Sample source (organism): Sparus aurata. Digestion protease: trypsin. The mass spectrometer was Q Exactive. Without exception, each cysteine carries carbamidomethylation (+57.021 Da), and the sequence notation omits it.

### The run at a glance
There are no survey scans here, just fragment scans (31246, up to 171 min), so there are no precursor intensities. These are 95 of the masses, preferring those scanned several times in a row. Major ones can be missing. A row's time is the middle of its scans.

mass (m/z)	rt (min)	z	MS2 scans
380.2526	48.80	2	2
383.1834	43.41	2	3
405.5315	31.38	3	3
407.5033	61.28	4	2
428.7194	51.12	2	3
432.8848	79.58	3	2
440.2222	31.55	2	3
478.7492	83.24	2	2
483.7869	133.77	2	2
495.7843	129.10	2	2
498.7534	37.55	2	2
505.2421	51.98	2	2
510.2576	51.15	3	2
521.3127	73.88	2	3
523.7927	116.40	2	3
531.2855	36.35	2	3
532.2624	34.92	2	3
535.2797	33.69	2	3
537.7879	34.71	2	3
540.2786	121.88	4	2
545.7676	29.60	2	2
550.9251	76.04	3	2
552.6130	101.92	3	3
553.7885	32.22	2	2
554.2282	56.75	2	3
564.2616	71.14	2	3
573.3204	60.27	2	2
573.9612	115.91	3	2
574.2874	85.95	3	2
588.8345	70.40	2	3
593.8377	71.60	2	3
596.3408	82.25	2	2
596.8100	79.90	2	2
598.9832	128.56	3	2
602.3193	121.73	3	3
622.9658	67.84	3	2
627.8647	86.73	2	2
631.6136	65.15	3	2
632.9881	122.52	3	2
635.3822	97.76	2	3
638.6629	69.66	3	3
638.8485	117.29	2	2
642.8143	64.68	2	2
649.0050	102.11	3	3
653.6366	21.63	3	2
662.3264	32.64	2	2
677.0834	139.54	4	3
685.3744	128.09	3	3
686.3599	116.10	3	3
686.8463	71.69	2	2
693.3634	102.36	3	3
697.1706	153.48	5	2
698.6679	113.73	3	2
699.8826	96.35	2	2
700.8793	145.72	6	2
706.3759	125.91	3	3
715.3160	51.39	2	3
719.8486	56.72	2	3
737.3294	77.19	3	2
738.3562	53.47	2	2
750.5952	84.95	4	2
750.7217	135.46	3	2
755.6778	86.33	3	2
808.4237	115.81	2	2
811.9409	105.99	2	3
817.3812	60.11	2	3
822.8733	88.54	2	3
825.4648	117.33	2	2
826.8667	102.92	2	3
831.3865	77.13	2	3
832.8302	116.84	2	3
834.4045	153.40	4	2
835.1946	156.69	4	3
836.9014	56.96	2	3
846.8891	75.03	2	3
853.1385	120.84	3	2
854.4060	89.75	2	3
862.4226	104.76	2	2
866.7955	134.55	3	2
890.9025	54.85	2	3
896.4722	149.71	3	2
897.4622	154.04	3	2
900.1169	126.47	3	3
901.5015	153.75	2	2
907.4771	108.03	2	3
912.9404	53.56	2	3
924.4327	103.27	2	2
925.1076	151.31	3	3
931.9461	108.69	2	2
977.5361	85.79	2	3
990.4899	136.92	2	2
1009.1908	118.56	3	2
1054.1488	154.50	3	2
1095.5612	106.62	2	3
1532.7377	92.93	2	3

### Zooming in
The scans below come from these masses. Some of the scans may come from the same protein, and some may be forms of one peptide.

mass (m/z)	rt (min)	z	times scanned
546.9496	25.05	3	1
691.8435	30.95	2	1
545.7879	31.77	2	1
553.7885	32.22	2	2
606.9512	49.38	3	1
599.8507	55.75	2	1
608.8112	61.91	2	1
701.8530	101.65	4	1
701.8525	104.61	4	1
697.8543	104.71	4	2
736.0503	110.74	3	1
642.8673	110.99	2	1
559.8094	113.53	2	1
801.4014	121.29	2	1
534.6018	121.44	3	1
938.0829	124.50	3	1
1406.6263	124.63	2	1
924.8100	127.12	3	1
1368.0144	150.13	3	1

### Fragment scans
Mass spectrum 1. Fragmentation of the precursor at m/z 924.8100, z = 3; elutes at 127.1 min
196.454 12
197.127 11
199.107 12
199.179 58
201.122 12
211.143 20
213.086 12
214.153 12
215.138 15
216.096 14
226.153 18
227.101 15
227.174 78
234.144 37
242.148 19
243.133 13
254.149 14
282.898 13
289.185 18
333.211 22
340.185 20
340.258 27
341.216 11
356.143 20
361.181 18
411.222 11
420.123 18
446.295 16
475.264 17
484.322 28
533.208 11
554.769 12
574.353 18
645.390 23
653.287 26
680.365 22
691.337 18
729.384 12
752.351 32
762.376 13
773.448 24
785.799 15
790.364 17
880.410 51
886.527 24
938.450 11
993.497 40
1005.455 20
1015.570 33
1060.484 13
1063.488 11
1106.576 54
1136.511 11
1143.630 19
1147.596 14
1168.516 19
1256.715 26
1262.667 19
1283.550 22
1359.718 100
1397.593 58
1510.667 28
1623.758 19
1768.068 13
Putative IDs:
  QKETPEELTSASSQLQELQAQLVSK, probability 0.90
Matched peaks: y4-NH3++ 215.138, y2 234.144, y3 333.211, y4 446.295, y5 574.353, y6 645.390, y7 773.448, y8 886.527, b8-NH3 938.450, y9 1015.570, y10 1143.630, y11 1256.715

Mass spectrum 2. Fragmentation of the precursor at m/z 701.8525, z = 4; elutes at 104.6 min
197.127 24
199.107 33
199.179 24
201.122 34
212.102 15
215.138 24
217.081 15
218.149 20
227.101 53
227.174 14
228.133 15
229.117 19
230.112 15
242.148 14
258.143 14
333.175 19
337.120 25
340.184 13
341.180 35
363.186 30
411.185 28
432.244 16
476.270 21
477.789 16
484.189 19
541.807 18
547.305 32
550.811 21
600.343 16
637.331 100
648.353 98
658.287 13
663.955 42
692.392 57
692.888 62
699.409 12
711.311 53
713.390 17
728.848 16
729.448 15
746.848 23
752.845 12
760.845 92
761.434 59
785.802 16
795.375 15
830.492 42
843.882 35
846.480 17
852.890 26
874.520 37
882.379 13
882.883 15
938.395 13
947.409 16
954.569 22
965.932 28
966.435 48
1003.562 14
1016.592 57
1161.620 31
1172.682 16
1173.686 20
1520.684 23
Putative IDs:
  VEQM[Oxidation]HQQQSHTAVPSPELLTALSEK, probability 0.90
Matched peaks: a2 201.122, b2 229.117, y2-H2O 258.143, internal PEL 340.184, y3 363.186, internal PSPE 411.185, y4 476.270, y10-H2O++ 541.807, y5 547.305, y10++ 550.811, y6 648.353, y13++ 692.392, y13++ 13C 692.888, b12++ 711.311, b13++ 760.845, y7 761.434, b15-H2O++ 843.882, b15++ 852.890, y8 874.520, b17++ 965.932, b17++ 13C 966.435, y9 1003.562, b13 1520.684

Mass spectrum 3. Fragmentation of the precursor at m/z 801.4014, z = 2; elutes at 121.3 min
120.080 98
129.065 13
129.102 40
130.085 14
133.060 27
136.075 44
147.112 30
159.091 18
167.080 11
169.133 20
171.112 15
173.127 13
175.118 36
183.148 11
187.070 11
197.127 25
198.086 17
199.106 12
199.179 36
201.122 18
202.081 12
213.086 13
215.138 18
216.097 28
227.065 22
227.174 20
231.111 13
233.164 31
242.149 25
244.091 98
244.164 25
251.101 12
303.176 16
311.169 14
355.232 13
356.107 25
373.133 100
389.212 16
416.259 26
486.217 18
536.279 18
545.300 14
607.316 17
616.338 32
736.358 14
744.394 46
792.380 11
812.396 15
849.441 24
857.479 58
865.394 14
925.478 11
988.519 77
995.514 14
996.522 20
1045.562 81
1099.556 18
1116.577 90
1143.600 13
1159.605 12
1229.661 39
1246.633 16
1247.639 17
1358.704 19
Putative IDs:
  DQEIQMLQAELGAR, probability 0.99
Matched peaks: internal GA 129.065, internal LG 171.112, y1 175.118, a2 216.097, b2-NH3 227.065, internal IQ 242.149, b2 244.091, y3 303.176, b3-NH3 356.107, b3 373.133, y4 416.259, b4 486.217, y5 545.300, y6 616.338, y7 744.394, y8 857.479, y9 988.519, y10-NH3 1099.556, y10 1116.577, y11 1229.661, y12 1358.704

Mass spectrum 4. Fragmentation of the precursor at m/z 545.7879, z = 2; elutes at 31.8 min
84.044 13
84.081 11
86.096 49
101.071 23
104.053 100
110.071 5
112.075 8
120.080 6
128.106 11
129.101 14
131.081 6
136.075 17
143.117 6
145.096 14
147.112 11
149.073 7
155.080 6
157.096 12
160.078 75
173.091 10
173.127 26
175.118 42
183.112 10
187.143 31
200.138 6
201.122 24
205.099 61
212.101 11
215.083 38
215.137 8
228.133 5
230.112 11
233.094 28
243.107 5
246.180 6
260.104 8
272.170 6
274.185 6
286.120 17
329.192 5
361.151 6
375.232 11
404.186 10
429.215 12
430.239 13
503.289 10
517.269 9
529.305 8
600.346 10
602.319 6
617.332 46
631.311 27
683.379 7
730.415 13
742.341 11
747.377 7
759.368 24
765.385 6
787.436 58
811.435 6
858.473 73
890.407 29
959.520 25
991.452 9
Putative IDs:
  MTAGLNQTVR, probability 0.99
Matched peaks: Imm-Q-NH3 84.044, Imm-L/I 86.096, Imm-Q 101.071, Imm-M 104.053, internal TA-CO 145.096, internal TA-H2O 155.080, internal TA 173.091, internal TV-CO 173.127, y1 175.118, internal TV-H2O 183.112, internal LN-CO 200.138, internal TV 201.122, a2 205.099, internal QT-H2O 212.101, b2-H2O 215.083, internal LN 228.133, internal QT 230.112, b2 233.094, internal NQ 243.107, y2 274.185, b3-H2O 286.120, b4 361.151, y3 375.232, y4 503.289, y5 617.332, y6 730.415, y7 787.436, y8 858.473, y9 959.520

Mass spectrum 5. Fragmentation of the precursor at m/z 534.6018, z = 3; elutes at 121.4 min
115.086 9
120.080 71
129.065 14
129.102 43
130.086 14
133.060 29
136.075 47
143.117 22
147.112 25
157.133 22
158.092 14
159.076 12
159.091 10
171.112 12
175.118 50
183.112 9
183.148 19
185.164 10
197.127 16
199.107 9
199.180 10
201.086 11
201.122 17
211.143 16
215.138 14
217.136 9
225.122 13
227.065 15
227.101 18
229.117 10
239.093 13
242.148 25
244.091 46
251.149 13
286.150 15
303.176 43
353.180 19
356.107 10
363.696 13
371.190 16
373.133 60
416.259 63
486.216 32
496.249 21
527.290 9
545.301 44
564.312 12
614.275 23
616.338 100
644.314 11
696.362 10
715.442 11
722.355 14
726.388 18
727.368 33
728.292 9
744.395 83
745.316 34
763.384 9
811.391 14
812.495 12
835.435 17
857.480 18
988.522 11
Same neutral mass as scan 3, at another charge and at about the same time. The peaks in common include that scan's y1, y3, y4, y5, y6, y7, y8 and y9.
Putative IDs:
  DQEIQMLQAELGAR, probability 0.99
Matched peaks: internal GA 129.065, internal LG-CO 143.117, y1-NH3 158.092, internal LG 171.112, y1 175.118, internal AE 201.086, b2-NH3 227.065, internal IQ 242.148, b2 244.091, y3-NH3 286.150, y3 303.176, internal QEI-H2O 353.180, b3-NH3 356.107, y7-H2O++ 363.696, internal QEI 371.190, b3 373.133, y4 416.259, b4 486.216, y5-H2O 527.290, y5 545.301, b5 614.275, y6 616.338, y7-H2O 726.388, y7-NH3 727.368, b6-NH3 728.292, y7 744.395, b6 745.316, y8 857.480, y9 988.522

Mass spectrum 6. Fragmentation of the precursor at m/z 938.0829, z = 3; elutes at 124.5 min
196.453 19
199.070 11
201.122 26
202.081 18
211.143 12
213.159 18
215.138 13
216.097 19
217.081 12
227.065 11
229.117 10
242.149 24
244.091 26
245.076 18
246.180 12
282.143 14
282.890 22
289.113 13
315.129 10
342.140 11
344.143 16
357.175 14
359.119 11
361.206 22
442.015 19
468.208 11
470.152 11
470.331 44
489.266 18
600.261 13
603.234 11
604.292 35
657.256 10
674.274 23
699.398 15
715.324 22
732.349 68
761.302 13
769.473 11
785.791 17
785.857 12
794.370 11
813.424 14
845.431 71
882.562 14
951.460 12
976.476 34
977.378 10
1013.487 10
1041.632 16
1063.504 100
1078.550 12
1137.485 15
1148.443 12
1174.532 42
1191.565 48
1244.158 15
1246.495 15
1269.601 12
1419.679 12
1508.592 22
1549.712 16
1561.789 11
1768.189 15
Putative IDs:
  SNSADQASSESTVEDLQSMIQDQDVK, probability 0.99
Matched peaks: internal SE-H2O 199.070, internal TV 201.122, b2 202.081, internal QS 216.097, internal SE 217.081, internal ED-H2O 227.065, internal VE 229.117, internal LQ 242.149, internal DQ 244.091, internal ED 245.076, y2 246.180, b3 289.113, internal ADQ 315.129, b4-H2O 342.140, internal VED 344.143, internal DLQ 357.175, internal DQD 359.119, y3 361.206, y4 489.266, b6 603.234, y5 604.292, b7 674.274, y6-NH3 715.324, y6 732.349, b8 761.302, y7 845.431, y8 976.476, b10 977.378, y9 1063.504, y10-NH3 1174.532, y10 1191.565, y12 1419.679, b15 1508.592

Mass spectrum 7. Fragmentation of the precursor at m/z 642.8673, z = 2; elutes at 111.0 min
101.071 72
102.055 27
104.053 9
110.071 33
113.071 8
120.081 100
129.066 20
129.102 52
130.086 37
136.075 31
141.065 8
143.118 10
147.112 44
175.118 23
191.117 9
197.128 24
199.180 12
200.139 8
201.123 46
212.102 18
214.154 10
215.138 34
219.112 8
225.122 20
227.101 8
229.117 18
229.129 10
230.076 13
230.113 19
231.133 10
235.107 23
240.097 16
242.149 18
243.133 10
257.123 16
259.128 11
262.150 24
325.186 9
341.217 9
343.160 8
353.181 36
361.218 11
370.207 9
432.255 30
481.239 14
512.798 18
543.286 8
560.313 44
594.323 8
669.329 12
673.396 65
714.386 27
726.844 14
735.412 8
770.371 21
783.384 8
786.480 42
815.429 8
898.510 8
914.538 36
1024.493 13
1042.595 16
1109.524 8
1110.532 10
Putative IDs:
  ELQQLLQAVSR, probability 0.99
Matched peaks: Imm-Q 101.071, a1 102.055, y1 175.118, a2 215.138, b2-H2O 225.122, b2 243.133, y2 262.150, b3-H2O 353.181, y3 361.218, internal LQQ 370.207, y4 432.255, b4-H2O 481.239, y9-H2O++ 512.798, y5-NH3 543.286, y5 560.313, b5-H2O 594.323, y6 673.396, y7 786.480, y8 914.538, y9 1042.595

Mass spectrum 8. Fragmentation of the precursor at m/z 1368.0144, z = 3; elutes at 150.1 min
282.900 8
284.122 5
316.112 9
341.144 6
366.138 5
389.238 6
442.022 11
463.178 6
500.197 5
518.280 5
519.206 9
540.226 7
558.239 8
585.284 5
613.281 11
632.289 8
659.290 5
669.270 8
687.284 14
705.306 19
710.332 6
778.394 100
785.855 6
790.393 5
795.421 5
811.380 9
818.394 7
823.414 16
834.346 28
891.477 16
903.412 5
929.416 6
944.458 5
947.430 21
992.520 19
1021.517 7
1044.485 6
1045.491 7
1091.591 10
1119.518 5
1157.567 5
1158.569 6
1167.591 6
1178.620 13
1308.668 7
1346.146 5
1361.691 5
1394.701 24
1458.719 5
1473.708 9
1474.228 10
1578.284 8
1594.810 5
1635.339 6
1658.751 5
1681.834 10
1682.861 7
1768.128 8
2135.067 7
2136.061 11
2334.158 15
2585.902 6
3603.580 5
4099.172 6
Putative IDs:
  ELEDAEFIPLPEGSELPTPDQLSSISESVTLPYEELK, probability 0.90
Matched peaks: internal PEG 284.122, internal EDA 316.112, internal PDQ 341.144, y3 389.238, internal DAEF 463.178, internal PEGSE 500.197, y4 518.280, internal PYEE 519.206, b5-H2O 540.226, b5 558.239, internal PEGSEL 613.281, internal PYEEL 632.289, b6-H2O 669.270, b6 687.284, y6 778.394, b7 834.346, y7 891.477, b8-H2O 929.416, b8 947.430, y8 992.520, b9 1044.485, b9 13C 1045.491, y9 1091.591, b10 1157.567, y21-NH3++ 1158.569, y10 1178.620, y12 1394.701, y29++ 1578.284, y14 1594.810, y15 1681.834, y19 2135.067, y19 13C 2136.061

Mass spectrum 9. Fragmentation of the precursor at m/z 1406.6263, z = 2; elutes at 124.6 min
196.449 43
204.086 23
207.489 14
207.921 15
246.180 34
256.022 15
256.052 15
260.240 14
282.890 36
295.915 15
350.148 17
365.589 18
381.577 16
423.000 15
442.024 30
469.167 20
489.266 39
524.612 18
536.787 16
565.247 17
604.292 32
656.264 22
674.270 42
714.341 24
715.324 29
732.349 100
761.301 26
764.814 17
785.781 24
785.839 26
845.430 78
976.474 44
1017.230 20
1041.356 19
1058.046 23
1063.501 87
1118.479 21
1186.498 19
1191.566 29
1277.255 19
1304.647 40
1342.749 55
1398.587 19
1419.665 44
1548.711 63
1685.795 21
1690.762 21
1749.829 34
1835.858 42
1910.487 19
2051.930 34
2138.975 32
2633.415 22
The same neutral mass as scan 6, in a different charge state and at about the same time. The peaks in common include scan 6's y4, y5, y6, y7, y8, y9, y10 and y12.
Putative IDs:
  SNSADQASSESTVEDLQSMIQDQDVK, probability 0.99
Matched peaks: y2 246.180, y4 489.266, y5 604.292, b7-H2O 656.264, b7 674.270, y6-H2O 714.341, y6-NH3 715.324, y6 732.349, b8 761.301, y7 845.430, y8 976.474, y9 1063.501, y10 1191.566, y11 1304.647, y12 1419.665, y13 1548.711, y16 1835.858, y18 2051.930, y19 2138.975

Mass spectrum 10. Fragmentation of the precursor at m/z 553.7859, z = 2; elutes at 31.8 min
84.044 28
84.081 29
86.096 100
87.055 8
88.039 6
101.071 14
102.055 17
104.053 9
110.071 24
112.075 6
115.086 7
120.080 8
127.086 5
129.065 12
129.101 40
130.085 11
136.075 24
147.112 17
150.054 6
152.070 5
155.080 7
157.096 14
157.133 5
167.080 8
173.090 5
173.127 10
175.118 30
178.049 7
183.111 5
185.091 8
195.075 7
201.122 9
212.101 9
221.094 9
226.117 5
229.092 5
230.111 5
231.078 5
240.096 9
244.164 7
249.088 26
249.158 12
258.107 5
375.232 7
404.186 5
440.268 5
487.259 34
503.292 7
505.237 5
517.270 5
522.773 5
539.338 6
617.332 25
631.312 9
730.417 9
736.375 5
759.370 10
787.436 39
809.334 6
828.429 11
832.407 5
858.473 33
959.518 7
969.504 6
Relative to scan 4, this peptide measures about 16.00 Da heavier. Recurring here: that scan's y1, y3, y4, y5, y6, y7, y8 and y9. Shifted by that mass: scan 4's b2 to 249.088.
Putative IDs:
  M[Oxidation]TAGLNQTVR, probability 0.99
Matched peaks: Imm-Q-NH3 84.044, Imm-L/I 86.096, Imm-N 87.055, Imm-Q 101.071, Imm-M 104.053, y1 175.118, b2-CH4SO 185.091, internal TAG-H2O 212.101, a2 221.094, internal TAG 230.111, b2-H2O 231.078, b2 249.088, y3 375.232, y4 503.292, y5 617.332, y6 730.417, y7 787.436, y8 858.473, y9 959.518

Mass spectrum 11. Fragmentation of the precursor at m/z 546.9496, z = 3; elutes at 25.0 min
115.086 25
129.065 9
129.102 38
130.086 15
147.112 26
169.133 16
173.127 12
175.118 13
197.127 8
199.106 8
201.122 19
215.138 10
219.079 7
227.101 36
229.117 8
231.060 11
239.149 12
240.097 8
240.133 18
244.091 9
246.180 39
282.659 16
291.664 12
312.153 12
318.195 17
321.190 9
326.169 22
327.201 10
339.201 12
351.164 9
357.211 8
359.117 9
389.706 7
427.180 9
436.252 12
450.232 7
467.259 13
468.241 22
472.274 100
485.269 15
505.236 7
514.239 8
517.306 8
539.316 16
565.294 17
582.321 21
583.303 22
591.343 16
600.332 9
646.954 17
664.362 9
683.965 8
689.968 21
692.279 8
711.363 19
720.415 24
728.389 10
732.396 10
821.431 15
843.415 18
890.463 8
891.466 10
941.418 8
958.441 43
Putative IDs:
  QKVEPVDDQQPEVK, probability 0.99
Matched peaks: y1-H2O 129.102, y1-NH3 130.086, y1 147.112, internal PV-CO 169.133, internal PV 197.127, internal EP-CO 199.106, internal VE-CO 201.122, internal EP 227.101, internal VE 229.117, internal DD 231.060, b2-H2O 239.149, b2-NH3 240.133, internal DQ 244.091, y2 246.180, b5-H2O++ 282.659, b5++ 291.664, internal PVD 312.153, internal VEP 326.169, b3-NH3 339.201, y3-H2O 357.211, internal DDQ 359.117, b7-H2O++ 389.706, internal PVDD 427.180, b4-H2O 467.259, b4-NH3 468.241, y4 472.274, b4 485.269, b5-NH3 565.294, b5 582.321, y5-NH3 583.303, y5 600.332, b6-NH3 664.362, y6-NH3 711.363, y6 728.389, y7 843.415, y8-NH3 941.418, y8 958.441

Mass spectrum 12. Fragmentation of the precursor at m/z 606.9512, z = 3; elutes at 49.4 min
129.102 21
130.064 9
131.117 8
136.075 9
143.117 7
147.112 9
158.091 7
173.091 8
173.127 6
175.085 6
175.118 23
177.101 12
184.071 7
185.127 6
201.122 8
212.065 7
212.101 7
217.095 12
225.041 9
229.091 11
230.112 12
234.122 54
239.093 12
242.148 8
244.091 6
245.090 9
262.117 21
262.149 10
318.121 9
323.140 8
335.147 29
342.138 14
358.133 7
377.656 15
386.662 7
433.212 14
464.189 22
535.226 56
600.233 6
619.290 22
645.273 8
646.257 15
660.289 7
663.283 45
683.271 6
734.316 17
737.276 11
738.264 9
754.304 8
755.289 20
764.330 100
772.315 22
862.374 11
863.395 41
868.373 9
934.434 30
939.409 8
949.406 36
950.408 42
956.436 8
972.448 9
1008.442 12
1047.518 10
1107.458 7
Putative IDs:
  NNENQTALAVTQAECR, probability 0.99
Matched peaks: y1-NH3 158.091, internal TA 173.091, internal VT-CO 173.127, y1 175.118, internal AL 185.127, internal VT 201.122, b2-NH3 212.065, internal QT-H2O 212.101, b2 229.091, internal QT 230.112, internal NE 244.091, y2-NH3 318.121, y5-H2O++ 323.140, y2 335.147, b3 358.133, y3 464.189, y4 535.226, b5 600.233, y5-H2O 645.273, y5-NH3 646.257, y5 663.283, b6-H2O 683.271, b7-H2O 754.304, b7-NH3 755.289, y6 764.330, b7 772.315, y7 863.395, b8-NH3 868.373, y8 934.434, b9-NH3 939.409, b9 956.436, y9 1047.518
Apparently also in the isolation window: NFSQDWSNGR [z=2] - b2 262.117, y4 433.212, y5 619.290, y6 734.316, y7 862.374, y8 949.406

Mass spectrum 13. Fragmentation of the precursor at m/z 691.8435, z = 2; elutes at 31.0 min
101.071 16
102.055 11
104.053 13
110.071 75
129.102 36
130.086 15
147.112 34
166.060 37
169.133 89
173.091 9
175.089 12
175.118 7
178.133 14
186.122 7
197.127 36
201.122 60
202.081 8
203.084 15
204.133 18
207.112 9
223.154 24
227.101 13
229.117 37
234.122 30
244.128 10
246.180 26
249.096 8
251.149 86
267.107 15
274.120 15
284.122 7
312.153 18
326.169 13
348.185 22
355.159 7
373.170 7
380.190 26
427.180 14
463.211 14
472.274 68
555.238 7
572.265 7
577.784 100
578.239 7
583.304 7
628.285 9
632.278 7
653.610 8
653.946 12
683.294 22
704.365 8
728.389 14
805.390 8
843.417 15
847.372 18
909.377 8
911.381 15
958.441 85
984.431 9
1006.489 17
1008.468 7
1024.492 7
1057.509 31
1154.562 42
Relative to scan 11, this peptide measures about 256.15 Da lighter. Recurring here: scan 11's y1, y2, y4, y6, y7 and y8. Shifted by that mass: scan 11's b4 to 229.117 (b2 here), b5 to 326.169 (b3 here).
Putative IDs:
  VEPVDDQQPEVK, probability 0.99
Matched peaks: Imm-Q 101.071, Imm-E 102.055, y1-H2O 129.102, y1-NH3 130.086, y1 147.112, a2 201.122, b2 229.117, y2 246.180, internal PVD 312.153, b3 326.169, internal QPE 355.159, internal PVDD 427.180, y4 472.274, internal PVDDQ 555.238, y10++ 577.784, y5-NH3 583.304, internal PVDDQQ 683.294, y6 728.389, y7 843.417, y8 958.441, y9 1057.509, y10 1154.562
Apparently also in the isolation window: LHETAAMAAQHSM[Oxidation]VDDGSGK [z=3] - y2 204.133, b2 251.149, y4 348.185, b3 380.190, y5 463.211, y6 578.239

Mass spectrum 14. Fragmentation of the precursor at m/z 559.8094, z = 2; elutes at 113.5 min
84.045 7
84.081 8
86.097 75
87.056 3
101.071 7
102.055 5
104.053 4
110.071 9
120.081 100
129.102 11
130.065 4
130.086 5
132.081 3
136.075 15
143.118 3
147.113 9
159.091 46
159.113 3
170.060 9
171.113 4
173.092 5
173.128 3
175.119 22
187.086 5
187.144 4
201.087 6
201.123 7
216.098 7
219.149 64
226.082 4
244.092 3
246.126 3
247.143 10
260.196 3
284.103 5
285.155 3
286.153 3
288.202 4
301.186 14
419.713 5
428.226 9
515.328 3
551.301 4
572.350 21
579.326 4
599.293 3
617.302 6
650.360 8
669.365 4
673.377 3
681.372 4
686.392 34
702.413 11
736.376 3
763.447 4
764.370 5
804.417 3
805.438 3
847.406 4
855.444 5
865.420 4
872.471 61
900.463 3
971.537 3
Putative IDs:
  FVWNGNLLR, probability 0.99
Matched peaks: Imm-L/I 86.097, Imm-N 87.056, Imm-F 120.081, Imm-W 159.091, y1 175.119, a2 219.149, b2 247.143, internal GNL 285.155, internal VW 286.153, y2 288.202, y7-NH3++ 428.226, y4 515.328, y5 572.350, y6-NH3 669.365, y6 686.392, y7-NH3 855.444, y7 872.471, y8 971.537
Apparently also in the isolation window: DRPFTFTLGTGQVIK [z=3] - y1 147.113, y2 260.196, b5 617.302, y7 702.413, b6 764.370, b7 865.420

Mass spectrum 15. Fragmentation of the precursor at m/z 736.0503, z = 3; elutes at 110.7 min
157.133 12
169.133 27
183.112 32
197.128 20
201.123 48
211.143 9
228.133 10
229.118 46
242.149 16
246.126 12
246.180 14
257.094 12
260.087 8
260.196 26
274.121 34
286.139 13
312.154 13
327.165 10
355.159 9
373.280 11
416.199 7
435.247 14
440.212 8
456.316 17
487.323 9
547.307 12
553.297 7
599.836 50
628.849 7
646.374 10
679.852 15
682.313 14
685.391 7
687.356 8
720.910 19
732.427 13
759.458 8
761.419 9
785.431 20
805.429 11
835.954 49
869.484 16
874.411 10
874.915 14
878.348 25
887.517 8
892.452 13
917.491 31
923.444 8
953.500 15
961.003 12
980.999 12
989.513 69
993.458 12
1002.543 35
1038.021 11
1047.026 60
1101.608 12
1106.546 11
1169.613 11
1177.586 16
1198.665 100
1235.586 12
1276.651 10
Putative IDs:
  LDGSYTEAIRQNEELNLLK, probability 0.99
Matched peaks: a2 201.123, b2 229.118, internal DGS 260.087, y2 260.196, b3 286.139, b4-H2O 355.159, y3 373.280, y4 487.323, y10++ 628.849, y11++ 685.391, y12++ 720.910, y13++ 785.431, y14++ 835.954, y15++ 917.491, y16++ 961.003, y17-NH3++ 980.999, y17++ 989.513, y18-H2O++ 1038.021, y18++ 1047.026, b10 1106.546
Apparently also in the isolation window: ICPVDQLVTEAVK [z=2] - y2 246.180, b2 274.121, y5 547.307, y6 646.374, y7 759.458, y8 887.517, y9 1002.543, y10 1101.608, y11 1198.665

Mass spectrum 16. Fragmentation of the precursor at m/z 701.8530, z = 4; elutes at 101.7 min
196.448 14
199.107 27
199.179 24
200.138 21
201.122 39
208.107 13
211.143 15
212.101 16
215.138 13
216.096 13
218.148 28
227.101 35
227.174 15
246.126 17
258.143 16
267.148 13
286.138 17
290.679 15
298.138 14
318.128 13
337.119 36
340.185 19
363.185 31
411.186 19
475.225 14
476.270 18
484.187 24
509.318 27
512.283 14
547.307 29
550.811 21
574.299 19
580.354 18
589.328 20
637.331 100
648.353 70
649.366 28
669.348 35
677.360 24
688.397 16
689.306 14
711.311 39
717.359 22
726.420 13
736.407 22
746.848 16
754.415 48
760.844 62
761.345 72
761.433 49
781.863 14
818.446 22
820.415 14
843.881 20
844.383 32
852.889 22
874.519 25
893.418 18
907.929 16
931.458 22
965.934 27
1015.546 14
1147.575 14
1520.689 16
Same precursor as scan 2, but 3 min earlier. Recurring here: that scan's b17++, y3, y4, y5, y6, y7, y8 and y10++.
Putative IDs:
  VEQM[Oxidation]HQQQSHTAVPSPELLTALSEK, probability 0.90
Matched peaks: a2 201.122, y2-H2O 258.143, internal PEL 340.185, y3 363.185, internal PSPE 411.186, y4 476.270, y5 547.307, y10++ 550.811, y6 648.353, b12++ 711.311, b13++ 760.844, b13++ 13C 761.345, y7 761.433, b15-H2O++ 843.881, b15-H2O++ 13C 844.383, b15++ 852.889, y8 874.519, b17++ 965.934, b13 1520.689

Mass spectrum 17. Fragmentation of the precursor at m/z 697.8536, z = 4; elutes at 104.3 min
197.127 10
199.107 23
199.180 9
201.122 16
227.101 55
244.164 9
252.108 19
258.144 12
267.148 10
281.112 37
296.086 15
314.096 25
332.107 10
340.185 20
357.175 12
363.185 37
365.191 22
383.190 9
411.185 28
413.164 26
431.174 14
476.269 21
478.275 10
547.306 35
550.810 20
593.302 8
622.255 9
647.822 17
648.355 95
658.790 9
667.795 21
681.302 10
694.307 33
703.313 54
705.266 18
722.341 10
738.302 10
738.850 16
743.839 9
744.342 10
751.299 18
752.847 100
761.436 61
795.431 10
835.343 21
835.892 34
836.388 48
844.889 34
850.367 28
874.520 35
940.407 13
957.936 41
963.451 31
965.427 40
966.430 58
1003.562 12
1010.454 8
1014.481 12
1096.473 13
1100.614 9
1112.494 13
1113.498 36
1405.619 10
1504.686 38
Against scan 2, the neutral mass is about 16.00 Da lighter. Recurring here: scan 2's y3, y4, y5, y6, y7, y8, y9 and y10++. Shifted by that mass, divided by the ion's charge: scan 2's b12++ to 703.313, b13 to 1504.686, b13++ to 752.847, b15++ to 844.889, b17++ to 957.936.
Putative IDs:
  VEQMHQQQSHTAVPSPELLTALSEK, probability 0.99
Matched peaks: internal VP 197.127, internal PE-CO 199.107, a2 201.122, internal PE 227.101, y2-H2O 258.144, internal PEL 340.185, b3 357.175, y3 363.185, internal PSPE 411.185, y4 476.269, y5 547.306, y10++ 550.810, y6 648.355, b11-H2O++ 658.790, b11++ 667.795, b12-H2O++ 694.307, b12++ 703.313, b13-H2O++ 743.839, b13-H2O++ 13C 744.342, b13++ 752.847, y7 761.436, b15-H2O++ 835.892, b15-H2O++ 13C 836.388, b15++ 844.889, y8 874.520, b17++ 957.936, y9 1003.562, b18++ 1014.481, b9 1096.473, y10 1100.614, b12 1405.619, b13 1504.686

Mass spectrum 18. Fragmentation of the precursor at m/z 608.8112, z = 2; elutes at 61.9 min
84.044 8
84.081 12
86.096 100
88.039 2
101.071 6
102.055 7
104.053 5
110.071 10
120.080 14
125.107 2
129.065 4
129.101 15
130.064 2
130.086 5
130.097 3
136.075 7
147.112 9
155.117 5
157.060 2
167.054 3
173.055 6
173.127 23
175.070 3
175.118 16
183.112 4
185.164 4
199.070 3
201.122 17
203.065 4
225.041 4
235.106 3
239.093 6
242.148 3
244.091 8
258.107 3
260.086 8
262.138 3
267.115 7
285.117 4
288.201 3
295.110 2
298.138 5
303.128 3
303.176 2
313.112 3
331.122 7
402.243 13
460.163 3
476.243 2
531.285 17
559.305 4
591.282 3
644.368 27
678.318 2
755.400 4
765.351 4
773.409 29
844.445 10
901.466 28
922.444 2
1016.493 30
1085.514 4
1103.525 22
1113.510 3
Putative IDs:
  LSDGAELENLR, probability 0.99
Matched peaks: Imm-E-H2O 84.044, Imm-L/I 86.096, Imm-D 88.039, internal GA-CO 101.071, Imm-E 102.055, internal GA 129.065, internal DG 173.055, a2 173.127, internal SD-CO 175.070, y1 175.118, b2-H2O 183.112, b2 201.122, internal SD 203.065, internal EN 244.091, internal GAE 258.107, internal SDG 260.086, y2 288.201, b3-H2O 298.138, internal SDGA 331.122, y3 402.243, y4 531.285, y5 644.368, y6-H2O 755.400, y6 773.409, y7 844.445, y8 901.466, y9 1016.493, y10-H2O 1085.514, y10 1103.525

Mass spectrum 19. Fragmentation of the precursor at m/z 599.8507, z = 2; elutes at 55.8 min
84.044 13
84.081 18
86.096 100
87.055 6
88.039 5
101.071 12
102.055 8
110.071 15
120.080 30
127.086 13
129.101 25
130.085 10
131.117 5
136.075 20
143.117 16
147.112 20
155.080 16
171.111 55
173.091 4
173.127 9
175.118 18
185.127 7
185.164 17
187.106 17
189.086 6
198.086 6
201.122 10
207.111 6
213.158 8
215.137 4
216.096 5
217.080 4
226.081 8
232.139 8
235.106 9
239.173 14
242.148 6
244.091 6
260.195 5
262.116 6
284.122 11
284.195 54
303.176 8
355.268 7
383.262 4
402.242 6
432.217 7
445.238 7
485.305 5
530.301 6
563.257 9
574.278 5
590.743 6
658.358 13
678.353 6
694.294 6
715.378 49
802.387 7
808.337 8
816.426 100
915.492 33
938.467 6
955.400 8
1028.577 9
Putative IDs:
  VALVTGGAQGIGR, probability 0.99
Matched peaks: Imm-Q-NH3 84.044, Imm-L/I 86.096, Imm-Q 101.071, a2 143.117, b2 171.111, internal VT-CO 173.127, y1 175.118, internal AL 185.127, internal LV-CO 185.164, internal TGG-H2O 198.086, internal VT 201.122, internal LV 213.158, internal TGG 216.096, y2 232.139, b3 284.195, a4 355.268, b4 383.262, y4 402.242, y5 530.301, y7 658.358, y8 715.378, y9 816.426, y10 915.492, y11 1028.577

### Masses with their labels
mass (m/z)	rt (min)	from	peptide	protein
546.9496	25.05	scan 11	QKVEPVDDQQPEVK	KTN1
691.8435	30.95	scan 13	VEPVDDQQPEVK	KTN1
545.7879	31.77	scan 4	MTAGLNQTVR	KTN1
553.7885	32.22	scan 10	M[Oxidation]TAGLNQTVR	KTN1
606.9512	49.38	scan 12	NNENQTALAVTQAECR	KTN1
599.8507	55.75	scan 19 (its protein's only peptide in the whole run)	VALVTGGAQGIGR	hpgd (rests on one peptide)
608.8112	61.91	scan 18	LSDGAELENLR	KTN1
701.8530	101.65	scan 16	VEQM[Oxidation]HQQQSHTAVPSPELLTALSEK	KTN1
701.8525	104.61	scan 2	VEQM[Oxidation]HQQQSHTAVPSPELLTALSEK	KTN1
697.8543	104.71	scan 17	VEQMHQQQSHTAVPSPELLTALSEK	KTN1
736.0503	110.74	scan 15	LDGSYTEAIRQNEELNLLK	KTN1
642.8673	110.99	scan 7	ELQQLLQAVSR	KTN1
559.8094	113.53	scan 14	FVWNGNLLR	SACM1L
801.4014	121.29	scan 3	DQEIQMLQAELGAR	KTN1
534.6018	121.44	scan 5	DQEIQMLQAELGAR	KTN1
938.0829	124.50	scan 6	SNSADQASSESTVEDLQSMIQDQDVK	KTN1
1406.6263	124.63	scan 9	SNSADQASSESTVEDLQSMIQDQDVK	KTN1
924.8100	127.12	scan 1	QKETPEELTSASSQLQELQAQLVSK	KTN1
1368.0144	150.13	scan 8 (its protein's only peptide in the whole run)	ELEDAEFIPLPEGSELPTPDQLSSISESVTLPYEELK	NEK9 (rests on one peptide)

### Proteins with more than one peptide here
- Scans 1, 2, 3, 4, 5, 6, 7, 9, 10, 11, 12, 13, 15, 16, 17 and 18: 11 peptides of Kinectin 1 (KTN1, A0A671USY5). These scans cover residues 225-238, 775-800, 841-879, 887-911, 936-951, 1072-1082, 1120-1138 and 1205-1225 of its 1242 residues.